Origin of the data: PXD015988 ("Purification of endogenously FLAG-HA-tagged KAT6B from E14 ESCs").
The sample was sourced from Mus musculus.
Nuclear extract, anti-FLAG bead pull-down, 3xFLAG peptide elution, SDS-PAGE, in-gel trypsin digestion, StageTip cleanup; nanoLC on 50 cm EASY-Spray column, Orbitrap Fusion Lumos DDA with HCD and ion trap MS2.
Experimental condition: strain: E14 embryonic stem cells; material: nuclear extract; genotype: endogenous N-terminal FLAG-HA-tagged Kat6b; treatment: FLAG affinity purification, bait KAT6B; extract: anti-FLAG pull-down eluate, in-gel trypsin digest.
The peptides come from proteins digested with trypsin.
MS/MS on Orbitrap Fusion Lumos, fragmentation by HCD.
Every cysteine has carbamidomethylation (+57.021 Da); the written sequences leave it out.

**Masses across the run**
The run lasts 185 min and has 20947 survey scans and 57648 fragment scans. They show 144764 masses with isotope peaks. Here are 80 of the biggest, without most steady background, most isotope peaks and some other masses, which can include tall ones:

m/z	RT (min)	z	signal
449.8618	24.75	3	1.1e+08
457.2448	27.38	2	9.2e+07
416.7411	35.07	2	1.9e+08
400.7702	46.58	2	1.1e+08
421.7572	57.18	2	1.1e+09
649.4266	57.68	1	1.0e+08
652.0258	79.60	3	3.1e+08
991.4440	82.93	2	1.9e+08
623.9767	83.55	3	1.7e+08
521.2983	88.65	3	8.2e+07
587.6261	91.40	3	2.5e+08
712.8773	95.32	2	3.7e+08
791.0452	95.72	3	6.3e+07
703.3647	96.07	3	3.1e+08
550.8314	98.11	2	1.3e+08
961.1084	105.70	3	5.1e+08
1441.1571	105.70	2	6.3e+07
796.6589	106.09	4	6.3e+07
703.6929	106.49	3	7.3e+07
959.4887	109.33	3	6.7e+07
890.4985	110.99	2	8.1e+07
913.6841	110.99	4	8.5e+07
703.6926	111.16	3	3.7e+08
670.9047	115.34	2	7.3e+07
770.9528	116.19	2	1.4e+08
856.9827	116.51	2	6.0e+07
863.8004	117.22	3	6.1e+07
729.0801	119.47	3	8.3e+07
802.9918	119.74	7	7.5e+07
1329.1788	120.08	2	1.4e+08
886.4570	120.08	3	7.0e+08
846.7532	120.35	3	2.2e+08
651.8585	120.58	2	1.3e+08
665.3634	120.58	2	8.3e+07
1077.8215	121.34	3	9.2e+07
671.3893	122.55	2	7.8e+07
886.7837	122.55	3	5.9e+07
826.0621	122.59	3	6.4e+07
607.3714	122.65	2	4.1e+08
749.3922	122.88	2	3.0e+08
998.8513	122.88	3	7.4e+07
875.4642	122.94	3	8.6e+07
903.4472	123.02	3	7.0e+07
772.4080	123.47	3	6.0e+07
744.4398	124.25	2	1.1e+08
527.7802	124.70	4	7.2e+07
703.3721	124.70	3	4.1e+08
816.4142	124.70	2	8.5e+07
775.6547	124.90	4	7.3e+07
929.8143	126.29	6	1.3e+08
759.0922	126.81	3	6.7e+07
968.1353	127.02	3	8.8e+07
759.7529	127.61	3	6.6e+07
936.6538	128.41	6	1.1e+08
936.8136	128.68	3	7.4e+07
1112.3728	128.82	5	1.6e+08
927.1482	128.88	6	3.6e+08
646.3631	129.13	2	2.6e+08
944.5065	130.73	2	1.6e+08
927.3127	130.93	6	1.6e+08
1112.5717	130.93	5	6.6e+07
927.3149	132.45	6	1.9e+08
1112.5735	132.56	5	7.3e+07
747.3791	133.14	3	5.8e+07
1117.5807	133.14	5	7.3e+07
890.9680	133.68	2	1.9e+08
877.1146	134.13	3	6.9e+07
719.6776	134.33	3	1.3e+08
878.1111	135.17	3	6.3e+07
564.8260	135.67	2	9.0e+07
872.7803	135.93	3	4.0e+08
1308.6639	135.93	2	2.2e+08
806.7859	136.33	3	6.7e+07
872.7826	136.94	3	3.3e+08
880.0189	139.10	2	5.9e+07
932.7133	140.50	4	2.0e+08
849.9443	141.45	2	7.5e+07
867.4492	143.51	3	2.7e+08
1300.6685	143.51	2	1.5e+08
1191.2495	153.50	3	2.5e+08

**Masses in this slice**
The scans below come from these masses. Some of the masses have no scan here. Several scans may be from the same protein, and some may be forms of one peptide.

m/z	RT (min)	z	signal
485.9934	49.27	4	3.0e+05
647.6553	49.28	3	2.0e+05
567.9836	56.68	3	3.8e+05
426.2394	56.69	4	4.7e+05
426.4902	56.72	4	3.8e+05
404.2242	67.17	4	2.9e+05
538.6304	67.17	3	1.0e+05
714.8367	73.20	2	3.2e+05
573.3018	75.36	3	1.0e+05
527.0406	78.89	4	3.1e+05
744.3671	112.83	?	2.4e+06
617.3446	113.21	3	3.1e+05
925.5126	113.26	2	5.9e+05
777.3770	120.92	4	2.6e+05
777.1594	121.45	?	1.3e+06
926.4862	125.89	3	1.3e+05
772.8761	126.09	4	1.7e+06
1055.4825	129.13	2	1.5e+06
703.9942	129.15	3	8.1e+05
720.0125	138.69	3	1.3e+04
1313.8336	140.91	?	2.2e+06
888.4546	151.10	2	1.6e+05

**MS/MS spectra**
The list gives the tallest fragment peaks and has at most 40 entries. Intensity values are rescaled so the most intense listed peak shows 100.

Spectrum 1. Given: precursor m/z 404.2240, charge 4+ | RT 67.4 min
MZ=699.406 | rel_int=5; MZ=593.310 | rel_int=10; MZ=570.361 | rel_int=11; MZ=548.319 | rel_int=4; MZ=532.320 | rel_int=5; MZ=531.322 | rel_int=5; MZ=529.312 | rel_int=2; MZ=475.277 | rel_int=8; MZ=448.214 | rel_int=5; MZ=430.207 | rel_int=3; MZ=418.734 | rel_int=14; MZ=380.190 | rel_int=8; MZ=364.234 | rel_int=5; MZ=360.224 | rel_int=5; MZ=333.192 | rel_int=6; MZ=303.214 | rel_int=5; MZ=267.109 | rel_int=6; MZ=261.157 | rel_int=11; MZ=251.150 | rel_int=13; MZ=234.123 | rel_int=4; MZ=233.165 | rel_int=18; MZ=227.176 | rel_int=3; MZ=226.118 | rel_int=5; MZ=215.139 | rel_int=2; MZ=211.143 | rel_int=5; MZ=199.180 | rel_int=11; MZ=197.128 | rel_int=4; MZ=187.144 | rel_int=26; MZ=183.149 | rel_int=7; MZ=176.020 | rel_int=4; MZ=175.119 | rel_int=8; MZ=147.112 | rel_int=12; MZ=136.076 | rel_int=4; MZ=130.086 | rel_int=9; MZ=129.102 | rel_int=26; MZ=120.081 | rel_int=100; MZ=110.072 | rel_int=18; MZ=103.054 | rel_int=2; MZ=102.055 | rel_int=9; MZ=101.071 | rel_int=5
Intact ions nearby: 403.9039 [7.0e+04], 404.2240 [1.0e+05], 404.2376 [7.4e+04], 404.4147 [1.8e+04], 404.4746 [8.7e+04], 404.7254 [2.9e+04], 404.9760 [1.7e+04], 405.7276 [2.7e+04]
What each peak is: y_1 +R 175.12; y_2 +K 303.21; y_4 +VE 531.32; y_6(3+) +HI 261.16; y_9(2+) +SLN 548.32; a_1 101.07; imm(E) 102.06; imm(H) 110.07; imm(F) 120.08
Match: QGVFSSLNHIVEKR 90%
Source protein: Integrator complex subunit 3 (Ints3, Q7TPD0)

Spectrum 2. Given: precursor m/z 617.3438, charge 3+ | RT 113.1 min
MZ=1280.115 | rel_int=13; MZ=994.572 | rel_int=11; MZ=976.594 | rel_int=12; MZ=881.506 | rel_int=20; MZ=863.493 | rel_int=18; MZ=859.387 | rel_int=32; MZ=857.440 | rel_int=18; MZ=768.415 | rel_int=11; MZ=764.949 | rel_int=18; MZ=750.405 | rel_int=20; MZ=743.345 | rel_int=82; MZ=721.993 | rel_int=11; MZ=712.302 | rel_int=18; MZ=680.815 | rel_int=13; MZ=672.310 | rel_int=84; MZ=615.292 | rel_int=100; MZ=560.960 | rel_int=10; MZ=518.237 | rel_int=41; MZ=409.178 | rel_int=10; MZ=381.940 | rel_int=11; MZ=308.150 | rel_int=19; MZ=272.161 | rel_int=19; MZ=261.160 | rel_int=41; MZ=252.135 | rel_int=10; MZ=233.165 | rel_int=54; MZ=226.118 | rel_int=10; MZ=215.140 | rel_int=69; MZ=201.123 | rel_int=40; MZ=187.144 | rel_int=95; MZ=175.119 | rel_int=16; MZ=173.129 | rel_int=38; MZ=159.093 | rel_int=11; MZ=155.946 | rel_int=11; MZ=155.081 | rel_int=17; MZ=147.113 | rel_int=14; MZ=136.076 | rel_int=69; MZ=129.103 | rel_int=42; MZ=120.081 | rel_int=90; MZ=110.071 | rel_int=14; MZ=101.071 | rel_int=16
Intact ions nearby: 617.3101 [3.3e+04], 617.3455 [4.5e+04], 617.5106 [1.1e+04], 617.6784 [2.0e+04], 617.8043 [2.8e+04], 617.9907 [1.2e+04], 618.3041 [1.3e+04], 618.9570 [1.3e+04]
What each peak is: y_1 +K 147.11; y_5 518.24; y_6 +P 615.29; y_6(2+) 308.15; y_7 +G 672.31; y_8 +A 743.35; b_2 +TL 215.14; b_3 +G 272.16; b_9 768.42; b_10 +I 881.51; y_1-18 129.10; b_9-18 750.41; b_10-18 863.49; b_11-18 976.59; a_2 187.14; internal GP 155.08; internal PAG 226.12; internal GPP 252.14
Match: TLGLGTPAGILLAGPPGCGK 90%
Source protein: Nuclear valosin-containing protein-like (Nvl, Q9DBY8)

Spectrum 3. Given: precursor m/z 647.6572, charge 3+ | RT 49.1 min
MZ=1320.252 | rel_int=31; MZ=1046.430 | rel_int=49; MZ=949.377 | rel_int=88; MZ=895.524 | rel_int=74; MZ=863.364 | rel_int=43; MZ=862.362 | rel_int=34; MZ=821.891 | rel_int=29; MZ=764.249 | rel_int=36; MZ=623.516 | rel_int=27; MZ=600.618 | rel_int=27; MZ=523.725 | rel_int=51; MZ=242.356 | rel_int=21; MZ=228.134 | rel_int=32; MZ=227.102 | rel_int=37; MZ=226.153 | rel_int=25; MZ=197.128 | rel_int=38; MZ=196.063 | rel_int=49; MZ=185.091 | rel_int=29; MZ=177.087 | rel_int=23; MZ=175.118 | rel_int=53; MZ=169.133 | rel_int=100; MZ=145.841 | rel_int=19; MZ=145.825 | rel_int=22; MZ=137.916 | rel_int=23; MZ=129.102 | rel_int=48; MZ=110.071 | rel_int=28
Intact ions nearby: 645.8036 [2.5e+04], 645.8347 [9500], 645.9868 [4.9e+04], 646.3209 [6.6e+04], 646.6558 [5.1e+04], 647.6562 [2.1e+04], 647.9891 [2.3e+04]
What each peak is: y_1 +R 175.12; y_7 862.36; y_8 +S 949.38; y_9 +P 1046.43; y_9(2+) 523.73; b_2(2+) +KK 129.10; b_8 895.52
Match: KKPEIEGLPSEGDQEER 90%
Source protein: Nuclear valosin-containing protein-like (Nvl, Q9DBY8)

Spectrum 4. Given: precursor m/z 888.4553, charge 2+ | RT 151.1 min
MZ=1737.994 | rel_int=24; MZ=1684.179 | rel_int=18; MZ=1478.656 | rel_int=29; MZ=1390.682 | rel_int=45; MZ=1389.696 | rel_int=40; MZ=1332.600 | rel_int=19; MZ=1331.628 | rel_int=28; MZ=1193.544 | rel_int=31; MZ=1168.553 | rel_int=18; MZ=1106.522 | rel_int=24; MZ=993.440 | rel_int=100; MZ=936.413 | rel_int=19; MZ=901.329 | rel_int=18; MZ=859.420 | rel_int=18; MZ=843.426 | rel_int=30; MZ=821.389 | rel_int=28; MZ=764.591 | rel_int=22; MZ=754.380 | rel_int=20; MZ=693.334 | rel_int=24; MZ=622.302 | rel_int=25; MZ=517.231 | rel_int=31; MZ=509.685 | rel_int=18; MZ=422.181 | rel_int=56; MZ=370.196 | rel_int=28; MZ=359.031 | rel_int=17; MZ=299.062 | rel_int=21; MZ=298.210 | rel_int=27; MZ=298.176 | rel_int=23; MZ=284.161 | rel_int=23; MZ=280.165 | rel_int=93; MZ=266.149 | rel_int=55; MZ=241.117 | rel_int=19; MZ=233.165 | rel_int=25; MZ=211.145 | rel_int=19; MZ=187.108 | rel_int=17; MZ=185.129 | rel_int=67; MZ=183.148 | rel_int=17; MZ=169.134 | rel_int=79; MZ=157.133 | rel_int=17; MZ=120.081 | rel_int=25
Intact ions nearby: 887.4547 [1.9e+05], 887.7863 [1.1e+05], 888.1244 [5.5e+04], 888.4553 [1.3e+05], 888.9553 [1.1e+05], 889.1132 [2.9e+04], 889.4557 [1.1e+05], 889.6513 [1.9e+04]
What each peak is: y_6 754.38; y_9 +DWL 1168.55; y_10 +Y 1331.63; b_2 +LA 185.13; b_3 +L 298.21; a_2 157.13; imm(F) 120.08
Match: LALFYDWLFFSPEK 90%
Source protein: Integrator complex subunit 3 (Ints3, Q7TPD0)

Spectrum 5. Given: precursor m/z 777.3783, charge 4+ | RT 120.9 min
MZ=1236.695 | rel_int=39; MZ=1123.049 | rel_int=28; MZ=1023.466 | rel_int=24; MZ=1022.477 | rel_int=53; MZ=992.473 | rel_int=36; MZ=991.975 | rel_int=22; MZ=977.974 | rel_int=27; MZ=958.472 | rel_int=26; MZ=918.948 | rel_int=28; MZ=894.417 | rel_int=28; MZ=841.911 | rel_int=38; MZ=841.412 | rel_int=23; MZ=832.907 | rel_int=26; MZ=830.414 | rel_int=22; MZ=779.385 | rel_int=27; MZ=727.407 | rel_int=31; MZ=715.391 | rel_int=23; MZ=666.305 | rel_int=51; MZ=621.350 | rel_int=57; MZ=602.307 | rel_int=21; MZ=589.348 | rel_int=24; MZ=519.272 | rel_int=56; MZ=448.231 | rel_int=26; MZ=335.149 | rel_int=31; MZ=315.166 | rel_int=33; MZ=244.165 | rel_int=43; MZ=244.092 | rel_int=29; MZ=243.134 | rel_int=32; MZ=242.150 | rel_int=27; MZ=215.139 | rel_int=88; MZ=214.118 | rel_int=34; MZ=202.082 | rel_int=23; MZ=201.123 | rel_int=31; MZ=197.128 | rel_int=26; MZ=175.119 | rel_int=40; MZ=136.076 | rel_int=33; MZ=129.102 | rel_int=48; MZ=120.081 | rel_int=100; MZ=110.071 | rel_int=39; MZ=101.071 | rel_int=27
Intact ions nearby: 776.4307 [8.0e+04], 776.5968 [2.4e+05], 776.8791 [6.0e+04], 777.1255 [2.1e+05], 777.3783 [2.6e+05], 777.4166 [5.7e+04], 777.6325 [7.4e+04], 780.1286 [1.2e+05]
What each peak is: y_1 +R 175.12; y_2 +C 335.15; y_3 +L 448.23; y_4 +A 519.27; y_5 +M(ox) 666.31; y_6 +L 779.39; y_7 +D 894.42; y_9 +GA 1022.48; b_14(2+) 841.41; b_17(2+) +PGF 991.98; y_5-64 602.31; y_6-64 715.39; y_7-64 830.41; y_9-64 958.47; b_14-17(2+) 832.91; internal GAD 244.09; imm(H) 110.07; imm(F) 120.08; b_14(2+) M+1 841.91; b_17(2+) M+1 992.47
Match: LPETFNFCHLAHLTPGFVGADLM(ox)ALCR picked at isotope +3 55%; alternatively LPETFN(deam)FCHLAHLTPGFVGADLM(ox)ALCR picked at isotope +2 35%
The extra dalton could be deamidation or an isotope peak.
Source protein: Nuclear valosin-containing protein-like (Nvl, Q9DBY8)

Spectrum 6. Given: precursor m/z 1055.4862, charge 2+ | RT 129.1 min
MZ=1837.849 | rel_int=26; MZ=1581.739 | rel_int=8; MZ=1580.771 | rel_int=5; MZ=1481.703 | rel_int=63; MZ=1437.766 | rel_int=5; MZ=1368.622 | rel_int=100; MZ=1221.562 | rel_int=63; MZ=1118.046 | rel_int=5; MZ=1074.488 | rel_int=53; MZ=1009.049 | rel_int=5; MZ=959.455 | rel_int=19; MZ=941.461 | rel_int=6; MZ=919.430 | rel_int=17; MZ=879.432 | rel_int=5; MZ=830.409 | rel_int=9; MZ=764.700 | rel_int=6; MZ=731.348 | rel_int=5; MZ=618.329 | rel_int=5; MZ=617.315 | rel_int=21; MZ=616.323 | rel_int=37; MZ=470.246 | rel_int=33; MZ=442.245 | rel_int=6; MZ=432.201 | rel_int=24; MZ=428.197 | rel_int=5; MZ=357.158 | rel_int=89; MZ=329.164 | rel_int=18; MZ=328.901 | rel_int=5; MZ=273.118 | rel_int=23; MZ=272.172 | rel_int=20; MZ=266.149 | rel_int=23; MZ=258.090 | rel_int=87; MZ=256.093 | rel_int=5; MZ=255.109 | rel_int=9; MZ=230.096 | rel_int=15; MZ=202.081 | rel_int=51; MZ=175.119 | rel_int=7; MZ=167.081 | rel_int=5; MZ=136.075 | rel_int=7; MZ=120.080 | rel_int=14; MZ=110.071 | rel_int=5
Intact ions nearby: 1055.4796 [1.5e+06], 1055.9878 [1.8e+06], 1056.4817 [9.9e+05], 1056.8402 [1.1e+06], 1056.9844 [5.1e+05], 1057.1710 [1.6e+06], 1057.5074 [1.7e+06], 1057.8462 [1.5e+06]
What each peak is: y_1 +R 175.12; y_2 +P 272.17; y_3 +C 432.20; y_5 +AL 616.32; y_6 +D 731.35; y_7 +V 830.41; y_8 +E 959.46; y_9 +D 1074.49; y_10 +F 1221.56; y_11 +F 1368.62; y_12 +I 1481.70; y_13 +V 1580.77; y_15 +PC 1837.85; y_15(2+) 919.43; b_2 +NS 202.08; b_3 +A 273.12; b_3-18 255.11; b_3-17 256.09; internal PC-28 230.10; internal PC 258.09; internal PCV 357.16; internal APCV 428.20; imm(F) 120.08
Match: NSAPCVIFFDEVDALCPR 99%
Source protein: Nuclear valosin-containing protein-like (Nvl, Q9DBY8)

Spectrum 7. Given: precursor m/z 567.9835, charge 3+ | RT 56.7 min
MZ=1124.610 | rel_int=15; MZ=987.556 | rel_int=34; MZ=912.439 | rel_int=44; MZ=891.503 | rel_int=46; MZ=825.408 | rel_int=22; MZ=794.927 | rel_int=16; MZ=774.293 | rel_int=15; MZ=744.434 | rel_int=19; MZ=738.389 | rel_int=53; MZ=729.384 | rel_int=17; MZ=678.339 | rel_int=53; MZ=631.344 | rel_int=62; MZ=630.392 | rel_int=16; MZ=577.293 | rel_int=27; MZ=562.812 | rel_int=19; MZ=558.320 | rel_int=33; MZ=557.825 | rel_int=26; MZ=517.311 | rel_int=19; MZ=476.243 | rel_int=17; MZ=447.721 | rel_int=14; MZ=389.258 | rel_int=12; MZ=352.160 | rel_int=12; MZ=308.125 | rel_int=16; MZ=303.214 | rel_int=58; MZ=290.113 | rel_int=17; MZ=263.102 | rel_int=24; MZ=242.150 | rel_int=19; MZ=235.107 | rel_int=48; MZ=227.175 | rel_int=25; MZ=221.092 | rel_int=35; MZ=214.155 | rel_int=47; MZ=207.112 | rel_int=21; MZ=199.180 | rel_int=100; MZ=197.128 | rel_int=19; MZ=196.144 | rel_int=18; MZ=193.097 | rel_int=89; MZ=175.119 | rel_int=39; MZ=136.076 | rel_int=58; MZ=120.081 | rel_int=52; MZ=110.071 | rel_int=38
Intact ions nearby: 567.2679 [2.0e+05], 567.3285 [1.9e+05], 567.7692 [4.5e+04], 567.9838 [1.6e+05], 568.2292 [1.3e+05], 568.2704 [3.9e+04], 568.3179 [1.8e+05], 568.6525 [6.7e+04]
What each peak is: y_1 +R 175.12; y_4 +QTL 517.31; y_5 +L 630.39; y_9 987.56; y_10 +H 1124.61; y_10(2+) 562.81; y_11(2+) +H 631.34; y_13(2+) +VD 738.39; y_14(2+) +I 794.93; b_2 +LI 227.18; y_13-18(2+) 729.38; a_2 199.18; internal VDH 352.16; imm(H) 110.07
Match: LIVDHHGTAQLQTLR 99%
Source protein: Integrator complex subunit 3 (Ints3, Q7TPD0)
Probably mixed in: GYSFTTTAER (2+), giving b_2 221.09; b_3 308.13; y_4 476.24; y_5 577.29; y_6 678.34; y_7 825.41; y_8 912.44

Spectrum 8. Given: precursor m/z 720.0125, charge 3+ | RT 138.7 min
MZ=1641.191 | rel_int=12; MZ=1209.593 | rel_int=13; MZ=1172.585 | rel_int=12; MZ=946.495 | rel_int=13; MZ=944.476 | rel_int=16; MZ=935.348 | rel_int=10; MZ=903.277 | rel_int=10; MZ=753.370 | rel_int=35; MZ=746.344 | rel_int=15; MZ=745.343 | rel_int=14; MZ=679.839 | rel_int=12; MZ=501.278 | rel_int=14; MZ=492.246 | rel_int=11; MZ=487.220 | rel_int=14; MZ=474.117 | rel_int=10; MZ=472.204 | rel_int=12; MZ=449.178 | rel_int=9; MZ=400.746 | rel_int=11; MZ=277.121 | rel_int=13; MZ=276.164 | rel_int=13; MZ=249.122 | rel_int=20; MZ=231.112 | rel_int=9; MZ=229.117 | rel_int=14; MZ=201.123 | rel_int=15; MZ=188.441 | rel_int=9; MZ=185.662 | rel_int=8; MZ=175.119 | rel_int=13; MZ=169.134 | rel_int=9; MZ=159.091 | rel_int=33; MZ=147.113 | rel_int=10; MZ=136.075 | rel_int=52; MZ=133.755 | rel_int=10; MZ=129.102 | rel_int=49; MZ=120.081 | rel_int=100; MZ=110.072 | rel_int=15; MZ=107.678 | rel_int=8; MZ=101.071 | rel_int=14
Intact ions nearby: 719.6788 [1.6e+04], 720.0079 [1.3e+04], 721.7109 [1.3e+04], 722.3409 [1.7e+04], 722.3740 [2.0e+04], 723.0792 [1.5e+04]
What each peak is: nothing assigned
Match: unidentified

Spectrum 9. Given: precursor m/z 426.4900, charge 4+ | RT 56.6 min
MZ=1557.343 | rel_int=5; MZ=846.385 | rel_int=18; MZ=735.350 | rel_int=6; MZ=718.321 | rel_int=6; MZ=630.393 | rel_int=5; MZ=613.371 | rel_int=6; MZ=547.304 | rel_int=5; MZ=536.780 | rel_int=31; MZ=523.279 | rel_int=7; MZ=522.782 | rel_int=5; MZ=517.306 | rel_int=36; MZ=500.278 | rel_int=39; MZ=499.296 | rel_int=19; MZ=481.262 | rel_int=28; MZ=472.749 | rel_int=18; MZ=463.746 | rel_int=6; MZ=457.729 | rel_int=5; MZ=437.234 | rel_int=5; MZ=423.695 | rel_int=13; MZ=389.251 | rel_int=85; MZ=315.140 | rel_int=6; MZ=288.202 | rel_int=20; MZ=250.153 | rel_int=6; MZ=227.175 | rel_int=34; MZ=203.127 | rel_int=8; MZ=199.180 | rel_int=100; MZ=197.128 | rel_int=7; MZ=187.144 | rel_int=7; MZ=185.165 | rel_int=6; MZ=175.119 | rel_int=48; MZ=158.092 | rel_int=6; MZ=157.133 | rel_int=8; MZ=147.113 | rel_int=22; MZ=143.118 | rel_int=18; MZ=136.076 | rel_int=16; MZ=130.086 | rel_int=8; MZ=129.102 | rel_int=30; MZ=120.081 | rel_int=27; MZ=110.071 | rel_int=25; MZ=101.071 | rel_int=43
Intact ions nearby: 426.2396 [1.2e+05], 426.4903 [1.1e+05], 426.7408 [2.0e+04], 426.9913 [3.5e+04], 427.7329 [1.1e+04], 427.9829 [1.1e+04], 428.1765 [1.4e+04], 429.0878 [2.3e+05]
What each peak is: y_1 +R 175.12; y_2 +L 288.20; y_3 +T 389.25; y_4 +Q 517.31; y_5 +L 630.39; b_2 +LI 227.18; b_8(2+) 437.23; b_9(2+) +A 472.75; b_10(2+) +Q 536.78; y_1-17 158.09; y_4-18 499.30; y_4-17 500.28; y_4-18(2+) 250.15; y_5-17 613.37; b_9-18(2+) 463.75; a_2 199.18; imm(Q) 101.07; imm(H) 110.07
Match: LIVDHHGTAQLQTLR picked at isotope +1 99%
Source protein: Integrator complex subunit 3 (Ints3, Q7TPD0)

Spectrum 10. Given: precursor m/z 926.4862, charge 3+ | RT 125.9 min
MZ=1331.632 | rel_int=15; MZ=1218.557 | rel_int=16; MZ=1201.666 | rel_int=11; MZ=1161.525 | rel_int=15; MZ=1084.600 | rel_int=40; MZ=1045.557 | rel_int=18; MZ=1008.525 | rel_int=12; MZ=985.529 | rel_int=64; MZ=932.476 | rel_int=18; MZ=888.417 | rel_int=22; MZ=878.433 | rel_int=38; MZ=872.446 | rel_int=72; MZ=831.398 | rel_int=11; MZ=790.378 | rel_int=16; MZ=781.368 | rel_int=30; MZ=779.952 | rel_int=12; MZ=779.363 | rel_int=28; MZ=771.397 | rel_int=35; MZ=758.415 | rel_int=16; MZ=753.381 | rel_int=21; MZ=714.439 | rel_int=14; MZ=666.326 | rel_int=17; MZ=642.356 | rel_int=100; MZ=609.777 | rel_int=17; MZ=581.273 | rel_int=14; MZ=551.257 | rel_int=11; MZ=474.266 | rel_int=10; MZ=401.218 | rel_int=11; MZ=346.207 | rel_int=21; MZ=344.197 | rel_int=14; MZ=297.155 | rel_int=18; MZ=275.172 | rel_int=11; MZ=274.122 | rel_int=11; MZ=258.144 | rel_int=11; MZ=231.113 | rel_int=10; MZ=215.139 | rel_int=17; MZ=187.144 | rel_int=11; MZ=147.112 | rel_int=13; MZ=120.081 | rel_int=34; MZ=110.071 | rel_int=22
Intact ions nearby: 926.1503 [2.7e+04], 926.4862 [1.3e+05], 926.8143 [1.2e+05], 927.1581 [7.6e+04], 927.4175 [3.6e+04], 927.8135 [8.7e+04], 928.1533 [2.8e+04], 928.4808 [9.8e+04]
What each peak is: y_1 +K 147.11; y_2 +Q 275.17; y_3 +A 346.21; y_4 +Q 474.27; y_6 +PA 642.36; y_7 +E 771.40; y_8 +T 872.45; y_9 +L 985.53; y_10 +V 1084.60; y_14(2+) 779.95; b_8 888.42; b_10 +CL 1161.53; b_10(2+) 581.27; b_11 +G 1218.56; b_11(2+) 609.78; b_12 +L 1331.63; b_12(2+) 666.33; b_14(2+) +FT 790.38; y_2-17 258.14; y_7-18 753.38; b_14-18(2+) 781.37; internal TL-28 187.14; internal TL 215.14; internal IC 274.12; internal PAQ 297.16; imm(H) 110.07; imm(F) 120.08
Match: GPPQHEEICLGLFTLVLTEPAQAQK picked at isotope +1 99%
Source protein: Integrator complex subunit 3 (Ints3, Q7TPD0)

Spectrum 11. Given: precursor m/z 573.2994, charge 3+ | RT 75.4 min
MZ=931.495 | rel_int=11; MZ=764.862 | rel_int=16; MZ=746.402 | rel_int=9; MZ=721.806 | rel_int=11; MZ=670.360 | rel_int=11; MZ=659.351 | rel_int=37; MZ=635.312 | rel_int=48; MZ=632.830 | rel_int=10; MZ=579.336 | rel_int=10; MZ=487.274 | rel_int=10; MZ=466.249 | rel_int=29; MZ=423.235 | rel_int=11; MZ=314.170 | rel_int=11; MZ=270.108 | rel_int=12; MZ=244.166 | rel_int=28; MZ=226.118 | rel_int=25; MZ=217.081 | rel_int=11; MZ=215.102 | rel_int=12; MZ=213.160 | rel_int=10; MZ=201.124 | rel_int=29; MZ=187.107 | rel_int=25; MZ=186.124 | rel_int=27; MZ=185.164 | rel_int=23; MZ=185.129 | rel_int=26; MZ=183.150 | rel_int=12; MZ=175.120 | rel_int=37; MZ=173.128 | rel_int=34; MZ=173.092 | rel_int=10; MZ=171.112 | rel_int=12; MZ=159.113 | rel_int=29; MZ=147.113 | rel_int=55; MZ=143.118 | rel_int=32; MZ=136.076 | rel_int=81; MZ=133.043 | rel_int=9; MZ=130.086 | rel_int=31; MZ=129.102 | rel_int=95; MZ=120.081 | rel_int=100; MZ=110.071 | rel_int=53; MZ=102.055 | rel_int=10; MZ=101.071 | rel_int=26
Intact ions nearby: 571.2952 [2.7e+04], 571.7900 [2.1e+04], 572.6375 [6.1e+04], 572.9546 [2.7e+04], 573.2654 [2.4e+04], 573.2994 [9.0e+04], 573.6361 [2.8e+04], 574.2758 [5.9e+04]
What each peak is: y_1 +K 147.11; y_8(2+) 487.27; y_10(2+) +AL 579.34; y_11(2+) +C 659.35; y_1-18 129.10; y_1-17 130.09; b_3-18 270.11; a_1 102.06; a_2 173.09; imm(Q) 101.07; imm(C(cam)) 133.04
Match: EASLCALRQEITAQK 90%
Source protein: Nuclear valosin-containing protein-like (Nvl, Q9DBY8)

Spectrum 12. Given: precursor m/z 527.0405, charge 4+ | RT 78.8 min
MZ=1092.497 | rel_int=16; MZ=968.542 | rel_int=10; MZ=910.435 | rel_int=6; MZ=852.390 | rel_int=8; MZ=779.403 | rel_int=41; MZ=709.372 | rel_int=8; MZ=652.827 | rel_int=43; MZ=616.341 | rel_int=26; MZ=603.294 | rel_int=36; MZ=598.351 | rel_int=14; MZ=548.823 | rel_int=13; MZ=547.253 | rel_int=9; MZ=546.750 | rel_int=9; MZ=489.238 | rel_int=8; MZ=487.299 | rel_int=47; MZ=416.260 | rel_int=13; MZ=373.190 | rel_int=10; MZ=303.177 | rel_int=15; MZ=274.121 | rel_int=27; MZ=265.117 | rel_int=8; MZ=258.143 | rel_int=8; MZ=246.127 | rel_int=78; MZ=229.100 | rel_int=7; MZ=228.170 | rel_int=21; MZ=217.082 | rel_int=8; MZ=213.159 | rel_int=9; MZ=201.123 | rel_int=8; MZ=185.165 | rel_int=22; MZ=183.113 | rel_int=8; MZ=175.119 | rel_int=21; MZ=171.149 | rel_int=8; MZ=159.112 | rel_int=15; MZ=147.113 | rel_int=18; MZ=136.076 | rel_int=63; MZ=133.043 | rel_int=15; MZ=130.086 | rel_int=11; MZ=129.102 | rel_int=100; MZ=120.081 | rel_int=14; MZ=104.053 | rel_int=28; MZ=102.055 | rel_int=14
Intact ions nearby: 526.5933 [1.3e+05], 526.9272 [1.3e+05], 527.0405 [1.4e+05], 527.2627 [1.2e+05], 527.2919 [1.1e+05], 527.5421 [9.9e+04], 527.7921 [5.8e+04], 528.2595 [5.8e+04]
What each peak is: y_1 +R 175.12; y_2 +Q 303.18; y_3 +L 416.26; y_4 +A 487.30; y_5 +E 616.34; y_6 +Y 779.40; y_7 +M 910.44; b_2 +VK 228.17; b_10(2+) 548.82; b_11(2+) +V 598.35; imm(E) 102.06; imm(M) 104.05; imm(Y) 136.08
Match: VKPSISIKDQVMYEALQR 99%
Source protein: Nuclear valosin-containing protein-like (Nvl, Q9DBY8)

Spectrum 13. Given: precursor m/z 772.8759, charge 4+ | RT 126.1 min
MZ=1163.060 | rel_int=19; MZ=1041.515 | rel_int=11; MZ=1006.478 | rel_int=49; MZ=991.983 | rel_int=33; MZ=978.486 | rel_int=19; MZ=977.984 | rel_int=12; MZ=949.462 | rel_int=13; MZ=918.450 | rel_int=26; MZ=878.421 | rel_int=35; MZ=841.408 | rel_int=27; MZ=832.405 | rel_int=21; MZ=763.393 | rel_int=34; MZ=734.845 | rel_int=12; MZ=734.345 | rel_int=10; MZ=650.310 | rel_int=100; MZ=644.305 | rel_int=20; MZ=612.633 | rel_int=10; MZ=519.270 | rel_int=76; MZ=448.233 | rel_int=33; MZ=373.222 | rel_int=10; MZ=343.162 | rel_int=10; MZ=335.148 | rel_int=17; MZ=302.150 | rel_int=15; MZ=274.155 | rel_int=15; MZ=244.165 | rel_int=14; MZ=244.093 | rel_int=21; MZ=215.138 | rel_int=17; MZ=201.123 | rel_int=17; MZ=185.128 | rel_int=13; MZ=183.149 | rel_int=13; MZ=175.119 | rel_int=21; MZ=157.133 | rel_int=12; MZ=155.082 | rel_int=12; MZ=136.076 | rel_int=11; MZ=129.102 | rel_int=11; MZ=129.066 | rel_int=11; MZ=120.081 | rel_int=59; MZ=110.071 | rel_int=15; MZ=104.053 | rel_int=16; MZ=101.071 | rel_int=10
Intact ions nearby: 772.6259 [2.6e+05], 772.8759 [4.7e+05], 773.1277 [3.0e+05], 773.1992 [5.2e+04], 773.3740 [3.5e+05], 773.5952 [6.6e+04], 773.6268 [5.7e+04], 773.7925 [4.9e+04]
What each peak is: y_1 +R 175.12; y_2 +C 335.15; y_3 +L 448.23; y_4 +A 519.27; y_5 +M 650.31; y_6 +L 763.39; y_7 +D 878.42; y_8 +A 949.46; y_9 +G 1006.48; b_12(2+) 734.35; b_14(2+) +LT 841.41; b_16(2+) +PG 918.45; b_16(3+) 612.63; b_17(2+) +F 991.98; b_18(2+) +V 1041.52; b_21(2+) +GAD 1163.06; b_14-18(2+) 832.41; a_2 183.15; internal GA-28 101.07; internal GA 129.07; internal PG 155.08; internal LA-28 157.13; internal LA 185.13; internal LT 215.14; internal GAD 244.09; internal PGF 302.15; internal VGAD 343.16; imm(M) 104.05; imm(H) 110.07; imm(F) 120.08; b_12(2+) M+1 734.85
Match: LPETFNFCHLAHLTPGFVGADLMALCR picked at isotope +1 99%
Source protein: Nuclear valosin-containing protein-like (Nvl, Q9DBY8)

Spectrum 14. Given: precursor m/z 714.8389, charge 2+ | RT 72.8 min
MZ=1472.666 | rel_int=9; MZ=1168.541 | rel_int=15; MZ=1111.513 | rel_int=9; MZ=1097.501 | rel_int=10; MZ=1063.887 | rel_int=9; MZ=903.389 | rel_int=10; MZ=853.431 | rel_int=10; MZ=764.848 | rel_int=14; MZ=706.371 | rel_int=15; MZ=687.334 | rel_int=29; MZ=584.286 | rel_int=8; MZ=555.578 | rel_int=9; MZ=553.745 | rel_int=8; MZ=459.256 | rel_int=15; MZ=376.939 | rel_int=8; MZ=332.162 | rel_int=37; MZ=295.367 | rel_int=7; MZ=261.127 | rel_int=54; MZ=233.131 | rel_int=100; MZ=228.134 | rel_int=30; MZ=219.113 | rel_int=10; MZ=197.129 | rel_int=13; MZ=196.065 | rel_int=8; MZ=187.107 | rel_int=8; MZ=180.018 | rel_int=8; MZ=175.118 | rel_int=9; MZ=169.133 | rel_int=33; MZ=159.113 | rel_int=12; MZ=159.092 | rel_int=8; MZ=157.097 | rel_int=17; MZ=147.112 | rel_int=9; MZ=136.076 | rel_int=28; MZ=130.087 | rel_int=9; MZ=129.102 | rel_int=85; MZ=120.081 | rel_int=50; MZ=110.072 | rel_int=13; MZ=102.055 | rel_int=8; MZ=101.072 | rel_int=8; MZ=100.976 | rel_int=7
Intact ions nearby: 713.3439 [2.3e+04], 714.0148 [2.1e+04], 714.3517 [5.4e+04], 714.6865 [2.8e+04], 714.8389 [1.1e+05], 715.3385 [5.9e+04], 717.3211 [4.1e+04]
What each peak is: nothing assigned
Match: none found

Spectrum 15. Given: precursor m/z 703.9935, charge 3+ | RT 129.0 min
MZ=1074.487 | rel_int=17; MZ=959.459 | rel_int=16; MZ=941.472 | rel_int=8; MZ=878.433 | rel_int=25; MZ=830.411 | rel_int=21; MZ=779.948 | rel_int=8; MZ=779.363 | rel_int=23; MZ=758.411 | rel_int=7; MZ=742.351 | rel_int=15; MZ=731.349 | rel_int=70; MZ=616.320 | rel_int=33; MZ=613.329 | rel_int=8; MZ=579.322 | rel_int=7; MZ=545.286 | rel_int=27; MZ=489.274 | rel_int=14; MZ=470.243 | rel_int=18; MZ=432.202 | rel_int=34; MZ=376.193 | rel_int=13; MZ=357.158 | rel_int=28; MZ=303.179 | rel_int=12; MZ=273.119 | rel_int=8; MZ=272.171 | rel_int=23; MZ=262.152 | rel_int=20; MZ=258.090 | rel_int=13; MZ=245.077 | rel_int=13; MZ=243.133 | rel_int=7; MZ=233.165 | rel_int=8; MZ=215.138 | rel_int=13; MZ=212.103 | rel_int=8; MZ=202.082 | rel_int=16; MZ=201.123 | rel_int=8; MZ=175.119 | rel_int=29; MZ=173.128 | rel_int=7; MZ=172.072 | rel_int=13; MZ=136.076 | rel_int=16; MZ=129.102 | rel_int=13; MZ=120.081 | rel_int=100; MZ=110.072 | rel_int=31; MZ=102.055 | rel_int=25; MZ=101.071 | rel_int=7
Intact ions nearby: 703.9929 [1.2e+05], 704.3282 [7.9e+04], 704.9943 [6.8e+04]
Same neutral mass as scan 6, at another charge and at about the same time. Shared peaks include scan 6's y_1, y_2, y_3, y_5, y_6, y_7, y_8 and y_9.
What each peak is: y_1 +R 175.12; y_2 +P 272.17; y_3 +C 432.20; y_4 +L 545.29; y_5 +A 616.32; y_6 +D 731.35; y_7 +V 830.41; y_8 +E 959.46; y_9 +D 1074.49; b_2 +NS 202.08; b_3 +A 273.12; b_7 742.35; internal DE 245.08; internal PC 258.09; internal PCV 357.16; internal PCVI 470.24; imm(E) 102.06; imm(F) 120.08
Match: NSAPCVIFFDEVDALCPR 99%
Source protein: Nuclear valosin-containing protein-like (Nvl, Q9DBY8)

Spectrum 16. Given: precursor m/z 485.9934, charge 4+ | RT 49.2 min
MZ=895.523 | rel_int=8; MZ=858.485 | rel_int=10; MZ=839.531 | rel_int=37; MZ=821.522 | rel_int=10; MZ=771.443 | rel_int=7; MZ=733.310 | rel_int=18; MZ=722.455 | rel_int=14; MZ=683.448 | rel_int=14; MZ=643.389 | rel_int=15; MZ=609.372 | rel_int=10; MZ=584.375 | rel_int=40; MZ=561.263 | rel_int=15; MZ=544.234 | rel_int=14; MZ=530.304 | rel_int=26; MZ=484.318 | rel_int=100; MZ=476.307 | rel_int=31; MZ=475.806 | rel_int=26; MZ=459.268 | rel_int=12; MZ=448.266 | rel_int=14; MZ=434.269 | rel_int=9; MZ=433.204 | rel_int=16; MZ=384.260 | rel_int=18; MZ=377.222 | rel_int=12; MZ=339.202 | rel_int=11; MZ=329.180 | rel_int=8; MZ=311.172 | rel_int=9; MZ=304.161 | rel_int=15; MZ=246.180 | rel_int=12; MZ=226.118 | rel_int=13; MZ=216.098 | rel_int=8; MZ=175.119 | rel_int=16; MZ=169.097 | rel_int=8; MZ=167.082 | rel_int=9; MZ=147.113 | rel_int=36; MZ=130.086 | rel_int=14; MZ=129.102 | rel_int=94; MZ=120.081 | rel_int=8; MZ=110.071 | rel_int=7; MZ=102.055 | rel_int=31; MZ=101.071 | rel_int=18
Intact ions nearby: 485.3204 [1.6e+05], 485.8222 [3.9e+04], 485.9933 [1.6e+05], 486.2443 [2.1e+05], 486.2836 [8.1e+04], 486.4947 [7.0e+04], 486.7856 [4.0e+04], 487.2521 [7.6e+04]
Same neutral mass as scan 3, in a different charge state and at about the same time. The peaks in common include scan 3's b_2(2+), b_8 and y_1.
What each peak is: y_1 +R 175.12; y_2 +E 304.16; y_3 +E 433.20; y_4 +Q 561.26; y_6 +GD 733.31; b_2(2+) +KK 129.10; b_8 895.52; b_8(2+) 448.27; y_4-17 544.23; imm(Q) 101.07; imm(E) 102.06
Match: KKPEIEGLPSEGDQEER 90%
Source protein: Nuclear valosin-containing protein-like (Nvl, Q9DBY8)

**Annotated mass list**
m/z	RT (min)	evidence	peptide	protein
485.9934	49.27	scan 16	KKPEIEGLPSEGDQEER	Nvl
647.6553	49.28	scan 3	KKPEIEGLPSEGDQEER	Nvl
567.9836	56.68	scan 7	LIVDHHGTAQLQTLR	Ints3
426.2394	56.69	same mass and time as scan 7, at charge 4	LIVDHHGTAQLQTLR	Ints3
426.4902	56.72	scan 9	LIVDHHGTAQLQTLR picked at isotope +1	Ints3
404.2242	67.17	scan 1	QGVFSSLNHIVEKR	Ints3
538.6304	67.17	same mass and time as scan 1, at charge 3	QGVFSSLNHIVEKR	Ints3
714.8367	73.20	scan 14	no label	-
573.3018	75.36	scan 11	EASLCALRQEITAQK	Nvl
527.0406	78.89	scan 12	VKPSISIKDQVMYEALQR	Nvl
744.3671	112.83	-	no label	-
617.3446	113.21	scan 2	TLGLGTPAGILLAGPPGCGK	Nvl
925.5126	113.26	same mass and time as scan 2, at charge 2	TLGLGTPAGILLAGPPGCGK	Nvl
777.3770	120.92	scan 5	LPETFNFCHLAHLTPGFVGADLM(ox)ALCR picked at isotope +3 (uncertain)	Nvl
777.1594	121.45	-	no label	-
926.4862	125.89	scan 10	GPPQHEEICLGLFTLVLTEPAQAQK picked at isotope +1	Ints3
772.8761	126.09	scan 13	LPETFNFCHLAHLTPGFVGADLMALCR picked at isotope +1	Nvl
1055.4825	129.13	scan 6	NSAPCVIFFDEVDALCPR	Nvl
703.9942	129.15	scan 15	NSAPCVIFFDEVDALCPR	Nvl
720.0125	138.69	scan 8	no label	-
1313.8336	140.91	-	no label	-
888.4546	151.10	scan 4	LALFYDWLFFSPEK	Ints3

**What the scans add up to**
- Scans 1, 4, 7, 9 and 10: 4 peptides of Integrator complex subunit 3 (Ints3, Q7TPD0). These scans cover residues 81-105, 214-228, 392-405 and 453-466 of its 1041 residues.
- Scans 2, 3, 5, 6, 11, 12, 13, 15 and 16: 6 peptides of Nuclear valosin-containing protein-like (Nvl, Q9DBY8). These scans cover residues 452-478, 498-514, 608-627, 671-688, 798-812 and 834-851 of its 855 residues.